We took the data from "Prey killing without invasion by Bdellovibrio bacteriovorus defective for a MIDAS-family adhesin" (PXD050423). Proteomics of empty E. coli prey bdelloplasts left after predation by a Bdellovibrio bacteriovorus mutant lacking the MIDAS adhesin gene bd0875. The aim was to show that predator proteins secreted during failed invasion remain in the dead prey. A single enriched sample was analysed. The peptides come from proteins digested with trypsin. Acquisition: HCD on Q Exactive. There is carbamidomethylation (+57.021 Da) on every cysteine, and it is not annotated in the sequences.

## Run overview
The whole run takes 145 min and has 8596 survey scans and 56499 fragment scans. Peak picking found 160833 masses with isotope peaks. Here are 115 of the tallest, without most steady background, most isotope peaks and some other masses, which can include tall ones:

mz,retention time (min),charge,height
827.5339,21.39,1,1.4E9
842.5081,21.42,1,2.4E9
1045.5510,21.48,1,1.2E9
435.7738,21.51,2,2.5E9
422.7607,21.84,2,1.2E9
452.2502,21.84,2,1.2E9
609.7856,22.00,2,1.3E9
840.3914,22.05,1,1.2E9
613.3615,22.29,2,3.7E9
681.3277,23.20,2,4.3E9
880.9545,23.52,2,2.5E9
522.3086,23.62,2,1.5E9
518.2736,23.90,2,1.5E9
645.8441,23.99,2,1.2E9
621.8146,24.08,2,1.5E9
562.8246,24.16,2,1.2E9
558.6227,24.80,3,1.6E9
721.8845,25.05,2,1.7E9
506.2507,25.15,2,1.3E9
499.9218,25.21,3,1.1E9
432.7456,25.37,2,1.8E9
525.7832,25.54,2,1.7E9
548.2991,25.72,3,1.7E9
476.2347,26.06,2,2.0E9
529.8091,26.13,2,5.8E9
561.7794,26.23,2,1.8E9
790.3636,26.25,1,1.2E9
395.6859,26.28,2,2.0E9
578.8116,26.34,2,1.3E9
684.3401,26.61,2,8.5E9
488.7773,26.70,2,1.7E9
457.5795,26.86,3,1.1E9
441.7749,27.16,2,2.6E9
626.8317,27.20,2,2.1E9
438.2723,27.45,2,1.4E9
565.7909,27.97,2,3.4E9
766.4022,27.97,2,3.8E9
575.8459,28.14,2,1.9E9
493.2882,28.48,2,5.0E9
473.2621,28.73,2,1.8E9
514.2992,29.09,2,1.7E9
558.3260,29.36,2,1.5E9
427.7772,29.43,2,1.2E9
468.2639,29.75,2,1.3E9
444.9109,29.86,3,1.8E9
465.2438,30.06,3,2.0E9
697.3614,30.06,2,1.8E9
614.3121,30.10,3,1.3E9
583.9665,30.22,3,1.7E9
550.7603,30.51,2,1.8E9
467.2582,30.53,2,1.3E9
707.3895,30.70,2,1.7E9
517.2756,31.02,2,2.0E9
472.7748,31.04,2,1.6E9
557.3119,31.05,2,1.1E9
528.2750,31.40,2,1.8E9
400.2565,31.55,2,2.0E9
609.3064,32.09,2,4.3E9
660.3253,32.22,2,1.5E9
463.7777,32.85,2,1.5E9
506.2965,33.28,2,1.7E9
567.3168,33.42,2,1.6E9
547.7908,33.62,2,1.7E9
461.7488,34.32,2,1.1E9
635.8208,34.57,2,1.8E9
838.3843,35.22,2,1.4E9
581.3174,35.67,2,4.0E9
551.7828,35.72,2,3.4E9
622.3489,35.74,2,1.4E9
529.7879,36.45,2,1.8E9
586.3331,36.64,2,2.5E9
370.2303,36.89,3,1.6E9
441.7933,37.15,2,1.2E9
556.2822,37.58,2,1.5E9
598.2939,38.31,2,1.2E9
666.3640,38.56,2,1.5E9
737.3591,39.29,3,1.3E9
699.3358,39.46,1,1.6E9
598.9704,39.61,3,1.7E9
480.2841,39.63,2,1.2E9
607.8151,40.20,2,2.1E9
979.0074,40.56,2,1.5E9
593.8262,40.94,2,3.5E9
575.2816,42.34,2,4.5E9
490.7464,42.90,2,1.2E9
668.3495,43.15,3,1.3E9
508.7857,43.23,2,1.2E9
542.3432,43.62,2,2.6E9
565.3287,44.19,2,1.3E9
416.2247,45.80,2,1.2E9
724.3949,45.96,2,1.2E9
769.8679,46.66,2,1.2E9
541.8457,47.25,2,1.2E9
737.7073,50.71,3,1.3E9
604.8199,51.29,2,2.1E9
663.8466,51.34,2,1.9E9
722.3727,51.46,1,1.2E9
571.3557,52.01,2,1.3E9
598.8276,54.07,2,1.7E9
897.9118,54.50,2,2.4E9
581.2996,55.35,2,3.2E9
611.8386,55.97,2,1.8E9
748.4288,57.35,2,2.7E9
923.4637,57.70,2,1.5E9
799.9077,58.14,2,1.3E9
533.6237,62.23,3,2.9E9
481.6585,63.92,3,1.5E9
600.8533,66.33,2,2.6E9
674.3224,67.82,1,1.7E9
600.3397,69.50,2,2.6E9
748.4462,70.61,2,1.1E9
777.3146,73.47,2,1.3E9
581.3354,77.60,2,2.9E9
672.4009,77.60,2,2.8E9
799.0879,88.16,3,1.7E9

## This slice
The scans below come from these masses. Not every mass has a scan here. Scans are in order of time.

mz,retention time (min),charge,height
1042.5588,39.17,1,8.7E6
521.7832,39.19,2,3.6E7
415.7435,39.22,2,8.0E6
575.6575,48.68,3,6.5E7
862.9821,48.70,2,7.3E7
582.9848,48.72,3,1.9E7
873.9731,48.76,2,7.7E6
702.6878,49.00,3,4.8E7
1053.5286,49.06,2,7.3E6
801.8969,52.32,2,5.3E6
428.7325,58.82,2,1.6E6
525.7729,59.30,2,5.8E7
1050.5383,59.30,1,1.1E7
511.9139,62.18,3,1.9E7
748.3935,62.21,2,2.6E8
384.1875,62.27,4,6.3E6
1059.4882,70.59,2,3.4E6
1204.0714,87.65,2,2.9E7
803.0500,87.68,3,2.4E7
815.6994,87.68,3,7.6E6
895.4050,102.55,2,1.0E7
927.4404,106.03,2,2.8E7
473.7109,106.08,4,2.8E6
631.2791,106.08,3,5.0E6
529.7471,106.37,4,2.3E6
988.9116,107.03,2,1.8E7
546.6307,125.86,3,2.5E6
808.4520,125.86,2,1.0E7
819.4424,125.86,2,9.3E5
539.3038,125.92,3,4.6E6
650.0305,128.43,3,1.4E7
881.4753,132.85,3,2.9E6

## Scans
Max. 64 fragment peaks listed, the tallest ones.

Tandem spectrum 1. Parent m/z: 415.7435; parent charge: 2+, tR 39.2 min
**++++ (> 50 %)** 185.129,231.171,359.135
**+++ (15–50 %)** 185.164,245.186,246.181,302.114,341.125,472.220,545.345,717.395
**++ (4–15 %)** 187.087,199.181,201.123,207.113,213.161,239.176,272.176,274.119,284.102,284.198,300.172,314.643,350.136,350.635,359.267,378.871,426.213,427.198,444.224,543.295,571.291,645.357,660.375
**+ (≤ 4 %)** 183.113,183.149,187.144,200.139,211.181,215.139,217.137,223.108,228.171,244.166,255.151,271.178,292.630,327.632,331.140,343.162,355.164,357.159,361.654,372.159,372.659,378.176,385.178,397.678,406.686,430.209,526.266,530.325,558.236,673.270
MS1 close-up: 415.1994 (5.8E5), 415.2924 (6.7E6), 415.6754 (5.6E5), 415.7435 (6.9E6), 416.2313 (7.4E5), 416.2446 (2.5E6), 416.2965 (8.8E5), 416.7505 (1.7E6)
Ranked matches:
#1 IGDWLVK - near certain
Fragment annotation: y2-H2O = 228.171; y2 = 246.181; internal-GDW = 359.135; y3 = 359.267; a4 = 444.224; b4 = 472.220; y4 = 545.345; y5 = 660.375; y6 = 717.395

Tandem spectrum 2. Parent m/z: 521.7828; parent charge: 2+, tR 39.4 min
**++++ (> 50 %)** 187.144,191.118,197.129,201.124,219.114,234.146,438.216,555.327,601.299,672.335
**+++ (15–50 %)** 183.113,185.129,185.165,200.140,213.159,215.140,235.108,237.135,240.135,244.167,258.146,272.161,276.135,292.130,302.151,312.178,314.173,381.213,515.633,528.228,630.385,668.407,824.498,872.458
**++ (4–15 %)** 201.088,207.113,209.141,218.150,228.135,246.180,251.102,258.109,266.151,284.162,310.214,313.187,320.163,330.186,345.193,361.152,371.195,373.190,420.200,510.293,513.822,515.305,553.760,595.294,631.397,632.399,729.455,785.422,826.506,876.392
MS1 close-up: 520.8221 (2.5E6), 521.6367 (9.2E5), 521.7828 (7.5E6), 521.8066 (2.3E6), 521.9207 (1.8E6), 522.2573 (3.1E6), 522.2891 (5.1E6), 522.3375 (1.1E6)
Ranked matches:
#1 GISIAYGFSK - near certain
Fragment annotation: y2 = 234.146; b3-H2O = 240.135; b3 = 258.146; internal-SIA = 272.161; internal-AYG = 292.130; y3 = 381.213; y5 = 601.299; y6 = 672.335; y7 = 785.422; y8 = 872.458

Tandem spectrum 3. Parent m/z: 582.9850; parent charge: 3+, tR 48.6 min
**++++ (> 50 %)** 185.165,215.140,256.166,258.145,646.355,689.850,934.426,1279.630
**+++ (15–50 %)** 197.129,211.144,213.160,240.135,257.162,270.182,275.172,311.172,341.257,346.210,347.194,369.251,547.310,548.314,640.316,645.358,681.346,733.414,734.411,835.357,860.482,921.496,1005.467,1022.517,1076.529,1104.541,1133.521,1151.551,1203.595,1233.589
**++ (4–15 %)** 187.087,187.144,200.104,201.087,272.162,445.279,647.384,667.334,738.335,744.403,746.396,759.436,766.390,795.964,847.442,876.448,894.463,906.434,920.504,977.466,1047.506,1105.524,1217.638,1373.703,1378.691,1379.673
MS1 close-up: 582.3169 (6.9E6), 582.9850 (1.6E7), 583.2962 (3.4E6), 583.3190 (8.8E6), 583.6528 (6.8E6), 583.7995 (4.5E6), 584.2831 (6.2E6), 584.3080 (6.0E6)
Ranked matches:
#1 VGVIVGAEQQVAEVAQK, carrying a sodium ion in place of a proton (+21.982 Da) at an undetermined site - very likely
Fragment annotation: b3 = 256.166; y2-H2O = 257.162; y2-NH3 = 258.145; internal-GVI = 270.182; y2 = 275.172; a4 = 341.257; y3 = 346.210; b4 = 369.251; y4 = 445.279; y12++ = 640.316; y6 = 667.334; y13-NH3++ = 681.346; y13++ = 689.850; y14++ = 746.396; y8-H2O = 876.448; y8 = 894.463; y9 = 1022.517; y10 = 1151.551; y12 = 1279.630; y13 = 1378.691

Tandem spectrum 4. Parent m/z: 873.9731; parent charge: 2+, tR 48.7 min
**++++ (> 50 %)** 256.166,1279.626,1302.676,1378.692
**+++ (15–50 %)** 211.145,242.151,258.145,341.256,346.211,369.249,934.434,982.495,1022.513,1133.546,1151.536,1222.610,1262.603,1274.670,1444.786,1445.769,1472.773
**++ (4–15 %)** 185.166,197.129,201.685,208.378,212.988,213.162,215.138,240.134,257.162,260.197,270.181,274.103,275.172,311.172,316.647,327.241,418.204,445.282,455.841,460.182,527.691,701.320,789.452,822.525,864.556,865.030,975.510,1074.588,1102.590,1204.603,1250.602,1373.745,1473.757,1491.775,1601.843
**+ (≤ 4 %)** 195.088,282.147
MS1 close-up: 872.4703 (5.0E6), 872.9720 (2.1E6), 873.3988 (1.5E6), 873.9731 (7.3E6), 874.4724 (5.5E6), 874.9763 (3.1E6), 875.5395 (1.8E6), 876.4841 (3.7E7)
Same neutral mass as scan 3, in a different charge state and at about the same time. Shared peaks include that scan's b3, b4, y2, y3, y4, y9, y12 and y13.
Ranked matches:
#1 VGVIVGAEQQVAEVAQK with a sodium ion in place of a proton (+21.982 Da) (unlocalised) - very likely
Fragment annotation: internal-VI-CO = 185.166; internal-VI = 213.162; b3 = 256.166; y2-H2O = 257.162; y2-NH3 = 258.145; internal-GVI = 270.181; y2 = 275.172; a4 = 341.256; y3 = 346.211; b4 = 369.249; y4 = 445.282; y9 = 1022.513; y10-H2O = 1133.546; y11-H2O = 1204.603; y11 = 1222.610; y12-NH3 = 1262.603; a13 = 1274.670; y12 = 1279.626; b13 = 1302.676; y13 = 1378.692; a15 = 1444.786; b15 = 1472.773; y14-H2O = 1473.757; y14 = 1491.775

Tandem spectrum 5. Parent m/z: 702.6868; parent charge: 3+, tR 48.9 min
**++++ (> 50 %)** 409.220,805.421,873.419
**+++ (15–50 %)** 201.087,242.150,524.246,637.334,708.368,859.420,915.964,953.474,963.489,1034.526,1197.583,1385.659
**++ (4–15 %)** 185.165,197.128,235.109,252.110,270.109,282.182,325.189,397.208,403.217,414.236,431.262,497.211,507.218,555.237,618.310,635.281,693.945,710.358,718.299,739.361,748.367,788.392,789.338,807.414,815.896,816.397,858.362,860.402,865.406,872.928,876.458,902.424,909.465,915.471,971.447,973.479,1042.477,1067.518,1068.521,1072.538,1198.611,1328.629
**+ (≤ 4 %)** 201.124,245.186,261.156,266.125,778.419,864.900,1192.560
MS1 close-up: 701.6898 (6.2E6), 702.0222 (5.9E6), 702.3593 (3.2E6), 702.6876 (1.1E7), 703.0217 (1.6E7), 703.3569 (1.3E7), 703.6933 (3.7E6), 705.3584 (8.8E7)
Ranked matches:
#1 AVAIGTAHGMYASAPALDFSR - near certain
Fragment annotation: internal-YA = 235.109; b3 = 242.150; internal-AHG = 266.125; internal-PAL = 282.182; internal-PALD = 397.208; y7++ = 403.217; y3 = 409.220; y4-NH3 = 507.218; y4 = 524.246; y5 = 637.334; y6 = 708.368; b9 = 778.419; y7-NH3 = 788.392; y7 = 805.421; y8 = 876.458; b10 = 909.465; y9 = 963.489; y10 = 1034.526; b11 = 1072.538; y11 = 1197.583; y12 = 1328.629; y13 = 1385.659

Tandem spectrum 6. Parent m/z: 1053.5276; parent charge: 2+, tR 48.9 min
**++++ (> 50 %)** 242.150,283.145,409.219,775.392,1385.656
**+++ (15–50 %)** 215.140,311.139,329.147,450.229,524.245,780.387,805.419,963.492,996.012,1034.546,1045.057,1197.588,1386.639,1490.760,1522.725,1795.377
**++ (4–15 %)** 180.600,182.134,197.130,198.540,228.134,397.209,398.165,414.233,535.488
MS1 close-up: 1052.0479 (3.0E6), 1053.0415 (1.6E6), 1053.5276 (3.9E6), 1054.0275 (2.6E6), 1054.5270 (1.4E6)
Same neutral mass as scan 5, at another charge and at about the same time. The peaks in common include that scan's b3, y3, y4, y7, y9, y11 and y13.
Ranked matches:
#1 AVAIGTAHGMYASAPALDFSR - very likely
Fragment annotation: b3 = 242.150; internal-PALD = 397.209; y3 = 409.219; y4 = 524.245; y7 = 805.419; y9 = 963.492; y11 = 1197.588; y13 = 1385.656; y14 = 1522.725

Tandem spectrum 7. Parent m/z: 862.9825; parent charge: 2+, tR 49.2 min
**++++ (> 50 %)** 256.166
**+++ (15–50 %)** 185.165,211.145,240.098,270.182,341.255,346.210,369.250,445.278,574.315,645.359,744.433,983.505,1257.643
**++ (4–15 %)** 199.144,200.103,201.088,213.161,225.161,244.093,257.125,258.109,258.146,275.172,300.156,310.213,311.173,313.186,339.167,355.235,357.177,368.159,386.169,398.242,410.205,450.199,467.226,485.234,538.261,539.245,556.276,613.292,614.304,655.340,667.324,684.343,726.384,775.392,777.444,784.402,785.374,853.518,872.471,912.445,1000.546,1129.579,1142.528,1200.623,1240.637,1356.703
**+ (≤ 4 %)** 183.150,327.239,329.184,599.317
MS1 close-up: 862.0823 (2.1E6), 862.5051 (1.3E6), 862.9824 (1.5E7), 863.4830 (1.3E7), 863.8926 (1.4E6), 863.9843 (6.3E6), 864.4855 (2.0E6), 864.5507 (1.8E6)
Relative to scan 4, this peptide measures about 21.98 Da lighter. Shared peaks include that scan's b3, b4, y2, y3 and y4. Shifted by that mass: that scan's y9 to 1000.546, y11 to 1200.623, y12 to 1257.643, y13 to 1356.703.
Ranked matches:
#1 VGVIVGAEQQVAEVAQK - near certain
Fragment annotation: internal-VI-CO = 185.165; internal-AQ = 200.103; internal-AE = 201.088; internal-VI = 213.161; internal-EQ-H2O = 240.098; b3 = 256.166; internal-QQ = 257.125; internal-EQ = 258.109; y2-NH3 = 258.146; internal-GVI = 270.182; y2 = 275.172; internal-VAE = 300.156; y3-NH3 = 329.184; a4 = 341.255; y3 = 346.210; internal-VGAE = 357.177; internal-EQQ-H2O = 368.159; b4 = 369.250; internal-EQQ = 386.169; y4 = 445.278; internal-EQQV = 485.234; y5 = 574.315; y6 = 645.359; y7 = 744.433; y9-NH3 = 983.505; y9 = 1000.546; y10 = 1129.579; y11 = 1200.623; y12 = 1257.643; y13 = 1356.703

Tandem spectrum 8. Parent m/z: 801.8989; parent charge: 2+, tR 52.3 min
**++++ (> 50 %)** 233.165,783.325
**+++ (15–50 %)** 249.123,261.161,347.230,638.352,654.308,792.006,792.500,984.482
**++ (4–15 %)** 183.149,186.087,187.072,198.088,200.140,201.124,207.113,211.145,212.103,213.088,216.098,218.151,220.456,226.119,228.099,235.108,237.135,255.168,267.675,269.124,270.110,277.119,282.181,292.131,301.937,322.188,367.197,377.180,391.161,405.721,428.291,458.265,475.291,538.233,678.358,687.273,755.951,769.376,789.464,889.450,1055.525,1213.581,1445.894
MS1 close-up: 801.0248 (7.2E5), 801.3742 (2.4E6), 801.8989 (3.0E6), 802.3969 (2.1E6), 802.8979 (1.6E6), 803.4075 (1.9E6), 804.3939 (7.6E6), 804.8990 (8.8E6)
Ranked matches:
#1 LFEGTASQMYQSLK - near certain
Fragment annotation: a2 = 233.165; b2 = 261.161; y3 = 347.230; y4-NH3 = 458.265; y4 = 475.291; y5 = 638.352; y8 = 984.482; y9 = 1055.525; y11 = 1213.581

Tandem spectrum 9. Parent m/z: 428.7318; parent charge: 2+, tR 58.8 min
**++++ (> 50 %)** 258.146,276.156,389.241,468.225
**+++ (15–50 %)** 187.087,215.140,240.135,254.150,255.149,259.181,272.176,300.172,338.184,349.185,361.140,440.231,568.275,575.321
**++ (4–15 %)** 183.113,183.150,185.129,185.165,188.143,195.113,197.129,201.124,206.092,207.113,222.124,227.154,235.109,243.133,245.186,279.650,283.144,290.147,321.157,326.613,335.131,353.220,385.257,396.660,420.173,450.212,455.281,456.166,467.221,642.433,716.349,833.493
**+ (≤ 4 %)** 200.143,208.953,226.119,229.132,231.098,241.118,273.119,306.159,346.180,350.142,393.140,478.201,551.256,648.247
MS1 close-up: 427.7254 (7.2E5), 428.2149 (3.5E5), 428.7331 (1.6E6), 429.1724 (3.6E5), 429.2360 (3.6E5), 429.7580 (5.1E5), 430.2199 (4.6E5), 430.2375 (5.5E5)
Ranked matches:
#1 [Gln->pyro-Glu]-QGIWIEK - likely
Fragment annotation: a3 = 254.150; y2-H2O = 258.146; y2 = 276.156; y4-NH3++ = 279.650; y3 = 389.241; a4 = 440.231; b4-H2O = 450.212; b4 = 468.225; y4 = 575.321

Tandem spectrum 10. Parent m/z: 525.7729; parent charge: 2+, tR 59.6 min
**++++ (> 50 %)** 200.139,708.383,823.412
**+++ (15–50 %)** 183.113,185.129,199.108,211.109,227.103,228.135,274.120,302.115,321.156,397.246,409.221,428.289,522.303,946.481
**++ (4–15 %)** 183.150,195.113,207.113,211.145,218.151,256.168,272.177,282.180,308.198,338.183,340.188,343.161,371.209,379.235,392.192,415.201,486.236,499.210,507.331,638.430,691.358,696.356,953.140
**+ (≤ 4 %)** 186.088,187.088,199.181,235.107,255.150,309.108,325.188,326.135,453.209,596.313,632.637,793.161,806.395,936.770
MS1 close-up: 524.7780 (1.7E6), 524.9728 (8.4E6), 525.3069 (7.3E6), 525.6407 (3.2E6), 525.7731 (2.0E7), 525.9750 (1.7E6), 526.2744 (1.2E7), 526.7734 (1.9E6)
Ranked matches:
#1 NLDWLAYR - near certain
Fragment annotation: internal-LA = 185.129; a2 = 200.139; internal-AY-CO = 207.113; b2-NH3 = 211.109; b2 = 228.135; internal-AY = 235.107; internal-DW-CO = 274.120; internal-DW = 302.115; y2-NH3 = 321.156; b3-NH3 = 326.135; y2 = 338.183; b3 = 343.161; internal-WLA = 371.209; y3-NH3 = 392.192; y3 = 409.221; internal-LDW = 415.201; internal-DWLA = 486.236; y4 = 522.303; y5-NH3 = 691.358; y5 = 708.383; y6 = 823.412

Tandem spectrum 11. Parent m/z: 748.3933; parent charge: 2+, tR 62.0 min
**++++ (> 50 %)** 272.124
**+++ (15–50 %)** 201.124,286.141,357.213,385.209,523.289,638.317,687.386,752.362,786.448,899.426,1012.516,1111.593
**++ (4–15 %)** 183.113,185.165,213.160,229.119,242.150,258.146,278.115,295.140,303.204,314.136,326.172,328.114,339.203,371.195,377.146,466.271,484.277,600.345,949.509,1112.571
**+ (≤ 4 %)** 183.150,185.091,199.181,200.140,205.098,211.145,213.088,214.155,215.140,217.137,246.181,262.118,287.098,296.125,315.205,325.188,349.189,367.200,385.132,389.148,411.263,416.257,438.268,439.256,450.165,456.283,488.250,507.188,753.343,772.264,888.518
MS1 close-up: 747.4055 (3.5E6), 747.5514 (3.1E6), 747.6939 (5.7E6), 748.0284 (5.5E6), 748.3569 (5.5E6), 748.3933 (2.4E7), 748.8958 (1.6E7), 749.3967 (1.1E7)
Ranked matches:
#1 VGDIVIFNDGYGVK - near certain
Fragment annotation: internal-IV-CO = 185.165; internal-DI-CO = 201.124; internal-IV = 213.160; internal-DI = 229.119; y2 = 246.181; internal-FN = 262.118; b3 = 272.124; internal-GYG = 278.115; internal-GDI = 286.141; internal-NDG = 287.098; y3 = 303.204; a4 = 357.213; b4-H2O = 367.200; internal-FND = 377.146; b4 = 385.209; internal-NDGY = 450.165; a5 = 456.283; y4 = 466.271; b5 = 484.277; y5 = 523.289; y6 = 638.317; y7 = 752.362; y8 = 899.426; y9 = 1012.516; y10 = 1111.593

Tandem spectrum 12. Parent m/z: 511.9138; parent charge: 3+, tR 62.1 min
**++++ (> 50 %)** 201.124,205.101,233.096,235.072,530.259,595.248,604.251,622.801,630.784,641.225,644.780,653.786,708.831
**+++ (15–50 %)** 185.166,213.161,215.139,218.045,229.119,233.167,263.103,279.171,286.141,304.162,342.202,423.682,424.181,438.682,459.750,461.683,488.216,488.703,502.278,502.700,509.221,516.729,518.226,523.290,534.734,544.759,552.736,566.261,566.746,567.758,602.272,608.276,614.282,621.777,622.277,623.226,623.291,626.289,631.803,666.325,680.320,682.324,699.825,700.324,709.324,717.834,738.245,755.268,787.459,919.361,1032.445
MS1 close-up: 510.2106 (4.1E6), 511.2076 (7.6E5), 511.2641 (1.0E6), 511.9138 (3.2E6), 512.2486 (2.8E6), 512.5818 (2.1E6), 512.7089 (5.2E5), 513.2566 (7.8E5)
Ranked matches:
#1 VGDIVIFNDGYGVK plus a calcium ion in place of two protons (+37.947 Da), site not determined - long shot
Fragment annotation: y9-H2O++ = 516.729; y5 = 523.290; y10-H2O++ = 566.261; y10-NH3++ = 566.746; y11-H2O++ = 622.801; y11-NH3++ = 623.291; y11++ = 631.803; y12-H2O++ = 680.320; y13-H2O++ = 708.831; y13-NH3++ = 709.324; y13++ = 717.834; y8-H2O = 919.361; y9-H2O = 1032.445

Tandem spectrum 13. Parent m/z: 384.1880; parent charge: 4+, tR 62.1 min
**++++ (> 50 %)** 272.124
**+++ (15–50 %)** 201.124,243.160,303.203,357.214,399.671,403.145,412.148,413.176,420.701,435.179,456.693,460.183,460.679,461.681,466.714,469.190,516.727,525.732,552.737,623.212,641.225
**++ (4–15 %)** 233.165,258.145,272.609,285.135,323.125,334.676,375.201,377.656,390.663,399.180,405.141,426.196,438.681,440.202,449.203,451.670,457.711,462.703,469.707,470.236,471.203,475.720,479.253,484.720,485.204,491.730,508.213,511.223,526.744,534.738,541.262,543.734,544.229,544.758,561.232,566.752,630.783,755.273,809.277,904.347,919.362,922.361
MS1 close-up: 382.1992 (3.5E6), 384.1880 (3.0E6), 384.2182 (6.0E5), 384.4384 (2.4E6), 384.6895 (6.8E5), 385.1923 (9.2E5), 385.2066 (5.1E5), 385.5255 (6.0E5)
Ranked matches:
#1 VGDIVIFNDGYGVK with a calcium ion in place of two protons (+37.947 Da) (unlocalised) - toss-up
Fragment annotation: b3 = 272.124; y3 = 303.203; internal-IFN = 375.201; y8-H2O++ = 460.183; y8-NH3++ = 460.679; y8++ = 469.190; y9-H2O++ = 516.727; y9++ = 525.732; y10-NH3++ = 566.752; y8-H2O = 919.362

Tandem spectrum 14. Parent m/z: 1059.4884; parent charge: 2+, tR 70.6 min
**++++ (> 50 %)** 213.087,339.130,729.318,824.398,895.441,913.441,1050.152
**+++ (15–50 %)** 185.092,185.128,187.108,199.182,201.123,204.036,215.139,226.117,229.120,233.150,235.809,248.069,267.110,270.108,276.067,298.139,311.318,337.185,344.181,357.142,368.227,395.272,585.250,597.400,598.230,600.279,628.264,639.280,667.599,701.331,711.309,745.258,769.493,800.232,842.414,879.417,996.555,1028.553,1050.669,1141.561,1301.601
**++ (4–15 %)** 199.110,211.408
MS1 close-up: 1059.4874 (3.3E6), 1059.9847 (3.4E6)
Ranked matches:
#1 FVDEHTLALDCPDGSVETL - very likely
Fragment annotation: y2-H2O = 215.139; y2 = 233.150; internal-PDG = 270.108; y3-H2O = 344.181; internal-PDGS = 357.142; internal-PDGSVE = 585.250; a5 = 600.279; b5 = 628.264; b6-H2O = 711.309; b6 = 729.318; b7-H2O = 824.398; b7 = 842.414; b8-H2O = 895.441; b8 = 913.441; b10 = 1141.561; b11 = 1301.601

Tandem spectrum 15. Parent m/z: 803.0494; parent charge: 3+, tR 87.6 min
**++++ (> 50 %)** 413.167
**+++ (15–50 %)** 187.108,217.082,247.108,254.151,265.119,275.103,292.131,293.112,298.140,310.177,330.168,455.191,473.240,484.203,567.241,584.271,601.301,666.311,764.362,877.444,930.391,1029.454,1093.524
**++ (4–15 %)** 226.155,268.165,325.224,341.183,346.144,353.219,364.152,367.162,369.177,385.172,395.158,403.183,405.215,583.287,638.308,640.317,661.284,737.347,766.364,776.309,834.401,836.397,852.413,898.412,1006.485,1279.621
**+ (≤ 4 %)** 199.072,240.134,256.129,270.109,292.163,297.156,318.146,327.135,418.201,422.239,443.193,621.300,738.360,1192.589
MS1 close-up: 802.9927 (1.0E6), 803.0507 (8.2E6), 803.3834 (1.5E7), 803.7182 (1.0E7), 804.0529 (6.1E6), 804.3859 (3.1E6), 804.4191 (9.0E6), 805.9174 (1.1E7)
Ranked matches:
#1 EYAPAEDPGVVSVSEIYQYYK - near certain
Fragment annotation: internal-VS = 187.108; internal-SE-H2O = 199.072; internal-SE = 217.082; internal-APA = 240.134; internal-PGV = 254.151; a2 = 265.119; internal-DPG = 270.109; b2-H2O = 275.103; internal-YQ = 292.131; y2-H2O = 292.163; b2 = 293.112; internal-PAE = 298.140; y2 = 310.177; internal-YY = 327.135; internal-SEI = 330.168; b3-H2O = 346.144; internal-PGVV = 353.219; b3 = 364.152; internal-APAE = 369.177; internal-SVSE = 403.183; internal-IYQ = 405.215; internal-PAED = 413.167; b4-H2O = 443.193; internal-YQY = 455.191; y3 = 473.240; internal-PAEDPG = 567.241; y4-H2O = 583.287; y4-NH3 = 584.271; y4 = 601.301; y10++ = 640.317; b6 = 661.284; y5 = 764.362; b7 = 776.309; y6 = 877.444; b9 = 930.391; y7 = 1006.485; b10 = 1029.454; y8 = 1093.524; y9 = 1192.589; y10 = 1279.621

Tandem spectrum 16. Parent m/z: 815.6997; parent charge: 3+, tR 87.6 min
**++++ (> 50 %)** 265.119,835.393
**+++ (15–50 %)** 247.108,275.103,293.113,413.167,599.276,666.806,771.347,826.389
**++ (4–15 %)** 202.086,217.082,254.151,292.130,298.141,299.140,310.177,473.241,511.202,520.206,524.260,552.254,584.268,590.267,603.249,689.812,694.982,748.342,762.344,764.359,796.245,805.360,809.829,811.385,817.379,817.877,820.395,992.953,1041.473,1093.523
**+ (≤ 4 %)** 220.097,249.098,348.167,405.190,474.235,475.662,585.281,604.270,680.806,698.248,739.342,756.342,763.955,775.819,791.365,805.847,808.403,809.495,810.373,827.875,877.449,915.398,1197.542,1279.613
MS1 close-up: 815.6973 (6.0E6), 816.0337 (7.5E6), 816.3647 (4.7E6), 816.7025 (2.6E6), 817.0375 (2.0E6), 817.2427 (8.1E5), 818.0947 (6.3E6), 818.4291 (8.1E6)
Ranked matches: unidentified

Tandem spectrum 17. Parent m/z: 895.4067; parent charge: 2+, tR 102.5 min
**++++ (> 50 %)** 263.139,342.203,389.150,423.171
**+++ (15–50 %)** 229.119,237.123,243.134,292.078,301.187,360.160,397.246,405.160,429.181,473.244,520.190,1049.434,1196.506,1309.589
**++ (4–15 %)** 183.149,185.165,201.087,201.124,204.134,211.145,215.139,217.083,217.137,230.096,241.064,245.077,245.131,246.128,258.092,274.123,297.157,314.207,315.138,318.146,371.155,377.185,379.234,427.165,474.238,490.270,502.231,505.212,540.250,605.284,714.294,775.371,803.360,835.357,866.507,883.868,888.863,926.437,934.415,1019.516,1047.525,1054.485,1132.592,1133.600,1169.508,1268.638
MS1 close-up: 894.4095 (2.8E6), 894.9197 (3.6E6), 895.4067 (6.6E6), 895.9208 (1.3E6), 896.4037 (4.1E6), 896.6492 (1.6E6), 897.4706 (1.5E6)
Ranked matches:
#1 DEEFTLQEFLTTCR as its M+1 isotope - long shot
Fragment annotation: a2 = 217.083; b2 = 245.077; y7 = 926.437; y8 = 1054.485; y10 = 1268.638

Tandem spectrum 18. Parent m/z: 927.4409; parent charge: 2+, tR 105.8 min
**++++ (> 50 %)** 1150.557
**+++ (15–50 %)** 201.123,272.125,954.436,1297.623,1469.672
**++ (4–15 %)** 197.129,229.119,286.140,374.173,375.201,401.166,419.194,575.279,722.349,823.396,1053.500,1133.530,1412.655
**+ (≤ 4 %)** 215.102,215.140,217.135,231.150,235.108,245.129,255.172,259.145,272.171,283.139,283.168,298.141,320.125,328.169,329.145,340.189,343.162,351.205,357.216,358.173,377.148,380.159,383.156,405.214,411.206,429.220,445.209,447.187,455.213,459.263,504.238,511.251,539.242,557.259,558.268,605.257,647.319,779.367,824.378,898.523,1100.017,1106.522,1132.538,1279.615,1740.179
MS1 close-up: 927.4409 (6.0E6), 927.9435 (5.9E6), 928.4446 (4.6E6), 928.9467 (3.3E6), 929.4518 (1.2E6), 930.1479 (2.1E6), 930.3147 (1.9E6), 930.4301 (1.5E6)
Ranked matches:
#1 GVDLGDFPVMTFAEAER - near certain
Fragment annotation: internal-PV = 197.129; internal-DL-CO = 201.123; internal-VD = 215.102; internal-FP-CO = 217.135; internal-DL = 229.119; internal-FP = 245.129; b3 = 272.125; internal-DLG = 286.140; internal-GDF = 320.125; internal-PVM = 328.169; y3-NH3 = 358.173; y3 = 375.201; internal-DLGD = 401.166; internal-FAEA = 419.194; internal-PVMT = 429.220; y4 = 504.238; b6-H2O = 539.242; b6 = 557.259; y5 = 575.279; internal-PVMTFA = 647.319; y6 = 722.349; y7 = 823.396; y8 = 954.436; y9 = 1053.500; b11 = 1132.538; y10-NH3 = 1133.530; y10 = 1150.557; b12 = 1279.615; y11 = 1297.623; y12 = 1412.655; y13 = 1469.672

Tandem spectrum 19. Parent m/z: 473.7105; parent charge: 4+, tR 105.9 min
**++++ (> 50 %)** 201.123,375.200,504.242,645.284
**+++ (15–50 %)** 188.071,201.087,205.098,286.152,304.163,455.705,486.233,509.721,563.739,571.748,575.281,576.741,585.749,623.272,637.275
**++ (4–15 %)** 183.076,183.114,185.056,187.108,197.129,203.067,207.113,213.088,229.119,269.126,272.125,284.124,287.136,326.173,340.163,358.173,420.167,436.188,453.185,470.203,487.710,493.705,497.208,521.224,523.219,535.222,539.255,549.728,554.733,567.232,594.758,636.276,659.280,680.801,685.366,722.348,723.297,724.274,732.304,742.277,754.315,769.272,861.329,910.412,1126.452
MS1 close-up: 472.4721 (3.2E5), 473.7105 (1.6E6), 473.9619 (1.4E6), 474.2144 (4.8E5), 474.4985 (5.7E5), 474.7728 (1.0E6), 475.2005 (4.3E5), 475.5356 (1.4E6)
Relative to scan 18, the neutral mass is about 37.95 Da heavier. Shared peaks include scan 18's b3, y3, y4, y5 and y6.
Ranked matches:
#1 GVDLGDFPVMTFAEAER plus a calcium ion in place of two protons (+37.947 Da), site not determined - very likely
Fragment annotation: b3 = 272.125; y2-H2O = 286.152; y2-NH3 = 287.136; y2 = 304.163; y3-NH3 = 358.173; y3 = 375.200; y4-H2O = 486.233; y4 = 504.242; y5 = 575.281; y6 = 722.348; b7 = 742.277; y13++ = 754.315

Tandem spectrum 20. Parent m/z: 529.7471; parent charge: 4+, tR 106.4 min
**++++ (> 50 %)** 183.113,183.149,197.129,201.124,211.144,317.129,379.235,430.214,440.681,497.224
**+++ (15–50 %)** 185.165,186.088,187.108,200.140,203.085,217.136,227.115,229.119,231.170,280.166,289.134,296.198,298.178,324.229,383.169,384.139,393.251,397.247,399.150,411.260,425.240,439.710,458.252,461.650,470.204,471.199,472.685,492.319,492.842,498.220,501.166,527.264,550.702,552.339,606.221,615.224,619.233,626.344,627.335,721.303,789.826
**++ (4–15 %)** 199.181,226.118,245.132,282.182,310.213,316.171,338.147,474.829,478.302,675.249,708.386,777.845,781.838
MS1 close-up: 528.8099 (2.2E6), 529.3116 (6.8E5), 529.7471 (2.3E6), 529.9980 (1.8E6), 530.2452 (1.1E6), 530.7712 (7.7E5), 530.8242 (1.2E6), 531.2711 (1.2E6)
Ranked matches:
#1 LDVPLLVEVGSGENWDQAH with a calcium ion in place of two protons (+37.947 Da); the site is not settled - long shot
Fragment annotation: a2 = 201.124; y2 = 227.115; b2 = 229.119; y3-NH3 = 338.147; a4 = 397.247; b4 = 425.240; y4 = 470.204; y11++ = 619.233; y12-NH3++ = 675.249; y14++ = 789.826

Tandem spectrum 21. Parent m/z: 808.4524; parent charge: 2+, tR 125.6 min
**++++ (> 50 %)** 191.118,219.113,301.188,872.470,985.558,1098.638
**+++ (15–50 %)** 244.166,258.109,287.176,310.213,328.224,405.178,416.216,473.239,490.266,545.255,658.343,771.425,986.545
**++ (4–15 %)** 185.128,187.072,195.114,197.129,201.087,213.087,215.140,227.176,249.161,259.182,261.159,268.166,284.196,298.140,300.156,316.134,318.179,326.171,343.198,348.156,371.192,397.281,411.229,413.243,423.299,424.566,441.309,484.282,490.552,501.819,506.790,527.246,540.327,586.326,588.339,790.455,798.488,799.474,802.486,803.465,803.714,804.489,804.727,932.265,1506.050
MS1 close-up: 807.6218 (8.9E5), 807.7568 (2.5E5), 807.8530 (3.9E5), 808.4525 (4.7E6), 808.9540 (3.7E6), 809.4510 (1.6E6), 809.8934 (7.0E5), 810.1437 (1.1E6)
Ranked matches:
#1 FAEGILLTLIEDGPK - near certain
Fragment annotation: internal-EG = 187.072; a2 = 191.118; internal-LT-H2O = 197.129; internal-AE = 201.087; internal-LT = 215.140; b2 = 219.113; internal-IL = 227.176; y2 = 244.166; internal-AEG = 258.109; internal-GIL = 284.196; internal-EGI = 300.156; y3 = 301.188; internal-LLT-H2O = 310.213; internal-LLT = 328.224; b3 = 348.156; internal-AEGI = 371.192; internal-GILL = 397.281; b4 = 405.178; internal-EGIL = 413.243; y4 = 416.216; internal-ILLT = 441.309; y9-H2O++ = 484.282; y5-H2O = 527.246; y5 = 545.255; y6 = 658.343; y7 = 771.425; y8 = 872.470; y9 = 985.558; y10 = 1098.638

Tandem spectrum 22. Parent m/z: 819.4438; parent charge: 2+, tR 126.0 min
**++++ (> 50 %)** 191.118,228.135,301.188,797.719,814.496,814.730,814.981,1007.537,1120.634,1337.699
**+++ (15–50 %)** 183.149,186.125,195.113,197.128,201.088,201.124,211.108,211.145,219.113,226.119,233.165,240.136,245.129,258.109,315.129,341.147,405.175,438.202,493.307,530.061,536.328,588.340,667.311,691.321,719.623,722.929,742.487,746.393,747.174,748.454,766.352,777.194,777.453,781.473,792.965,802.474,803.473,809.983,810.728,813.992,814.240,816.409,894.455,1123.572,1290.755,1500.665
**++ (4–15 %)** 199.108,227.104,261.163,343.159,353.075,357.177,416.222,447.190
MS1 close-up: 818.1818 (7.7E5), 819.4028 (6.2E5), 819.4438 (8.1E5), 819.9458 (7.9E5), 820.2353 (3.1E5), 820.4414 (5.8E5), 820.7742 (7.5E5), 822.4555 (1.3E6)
Relative to scan 21, the neutral mass is about 21.98 Da heavier. Shared peaks include that scan's b2, b4 and y3. Moved by the same mass: scan 21's y4 to 438.202, y8 to 894.455, y9 to 1007.537, y10 to 1120.634.
Ranked matches:
#1 FAEGILLTLIEDGPK with a sodium ion in place of a proton (+21.982 Da); the site is not settled - very likely
Fragment annotation: a2 = 191.118; b2 = 219.113; internal-AEG = 258.109; y3 = 301.188; b4 = 405.175; y4 = 438.202; y8 = 894.455; y9 = 1007.537; y10 = 1120.634; b12 = 1337.699

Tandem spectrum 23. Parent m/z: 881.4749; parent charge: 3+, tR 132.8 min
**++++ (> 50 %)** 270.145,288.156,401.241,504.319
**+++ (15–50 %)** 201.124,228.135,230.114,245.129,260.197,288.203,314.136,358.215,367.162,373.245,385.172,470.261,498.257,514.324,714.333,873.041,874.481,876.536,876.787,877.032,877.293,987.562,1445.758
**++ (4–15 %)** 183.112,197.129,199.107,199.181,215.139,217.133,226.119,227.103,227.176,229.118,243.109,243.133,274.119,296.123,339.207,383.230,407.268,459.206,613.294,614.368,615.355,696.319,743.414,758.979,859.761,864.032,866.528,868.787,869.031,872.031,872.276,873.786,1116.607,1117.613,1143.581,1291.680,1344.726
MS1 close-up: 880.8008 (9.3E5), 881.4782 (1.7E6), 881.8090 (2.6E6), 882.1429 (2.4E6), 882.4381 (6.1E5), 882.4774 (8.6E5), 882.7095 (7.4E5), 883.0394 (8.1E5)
Ranked matches:
#1 SSLIIWPESAITDLEINQQPFLK - near certain
Fragment annotation: internal-SL-H2O = 183.112; internal-IT-H2O = 197.129; internal-PE-CO = 199.107; internal-LI-CO = 199.181; internal-SL = 201.124; internal-IT = 215.139; internal-PF-CO = 217.133; internal-QP = 226.119; internal-PE = 227.103; internal-LI = 227.176; internal-IN = 228.135; internal-DL = 229.118; internal-NQ = 243.109; internal-LE = 243.133; internal-PF = 245.129; y2 = 260.197; b3-H2O = 270.145; b3 = 288.156; internal-PES-H2O = 296.123; internal-PES = 314.136; internal-PFL = 358.215; a4 = 373.245; b4-H2O = 383.230; internal-PESA = 385.172; b4 = 401.241; y3 = 407.268; internal-TDLE = 459.206; internal-LEIN = 470.261; internal-PESAI = 498.257; y4 = 504.319; b5 = 514.324; y10++ = 615.355; y6-NH3 = 743.414; y7 = 874.481; y8 = 987.562; y9 = 1116.607; y9 iso1 = 1117.613; y11 = 1344.726; y12 = 1445.758

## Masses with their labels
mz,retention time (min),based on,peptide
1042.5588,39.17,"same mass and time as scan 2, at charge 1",GISIAYGFSK
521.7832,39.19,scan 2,GISIAYGFSK
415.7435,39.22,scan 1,IGDWLVK
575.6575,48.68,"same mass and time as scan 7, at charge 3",VGVIVGAEQQVAEVAQK
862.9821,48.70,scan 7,VGVIVGAEQQVAEVAQK
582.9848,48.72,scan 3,VGVIVGAEQQVAEVAQK with a sodium ion in place of a proton (+21.982 Da) (unlocalised)
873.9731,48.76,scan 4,VGVIVGAEQQVAEVAQK + a sodium ion in place of a proton (+21.982 Da) (site open)
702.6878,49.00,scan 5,AVAIGTAHGMYASAPALDFSR
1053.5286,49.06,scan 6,AVAIGTAHGMYASAPALDFSR
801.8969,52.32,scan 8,LFEGTASQMYQSLK
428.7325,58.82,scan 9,[Gln->pyro-Glu]-QGIWIEK (uncertain)
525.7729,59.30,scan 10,NLDWLAYR
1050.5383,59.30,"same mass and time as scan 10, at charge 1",NLDWLAYR
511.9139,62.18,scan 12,"VGDIVIFNDGYGVK, carrying a calcium ion in place of two protons (+37.947 Da) at an undetermined site (only a guess)"
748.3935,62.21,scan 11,VGDIVIFNDGYGVK
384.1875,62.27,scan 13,VGDIVIFNDGYGVK with a calcium ion in place of two protons (+37.947 Da) (unlocalised) (only a guess)
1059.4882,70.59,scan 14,FVDEHTLALDCPDGSVETL
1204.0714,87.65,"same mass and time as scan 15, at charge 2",EYAPAEDPGVVSVSEIYQYYK
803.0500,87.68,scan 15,EYAPAEDPGVVSVSEIYQYYK
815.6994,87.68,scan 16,unknown
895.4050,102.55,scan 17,DEEFTLQEFLTTCR as its M+1 isotope (only a guess)
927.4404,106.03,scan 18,GVDLGDFPVMTFAEAER
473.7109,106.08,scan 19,GVDLGDFPVMTFAEAER + a calcium ion in place of two protons (+37.947 Da) (site open)
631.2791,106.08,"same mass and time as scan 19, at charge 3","GVDLGDFPVMTFAEAER and a calcium ion in place of two protons (+37.947 Da), position not fixed by the fragments"
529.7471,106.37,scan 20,"LDVPLLVEVGSGENWDQAH and a calcium ion in place of two protons (+37.947 Da), position not fixed by the fragments (only a guess)"
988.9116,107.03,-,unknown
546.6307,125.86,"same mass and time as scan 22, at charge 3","FAEGILLTLIEDGPK and a sodium ion in place of a proton (+21.982 Da), position not fixed by the fragments"
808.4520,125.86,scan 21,FAEGILLTLIEDGPK
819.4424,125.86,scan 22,"FAEGILLTLIEDGPK and a sodium ion in place of a proton (+21.982 Da), position not fixed by the fragments"
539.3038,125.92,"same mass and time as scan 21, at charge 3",FAEGILLTLIEDGPK
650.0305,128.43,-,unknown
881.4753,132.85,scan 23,SSLIIWPESAITDLEINQQPFLK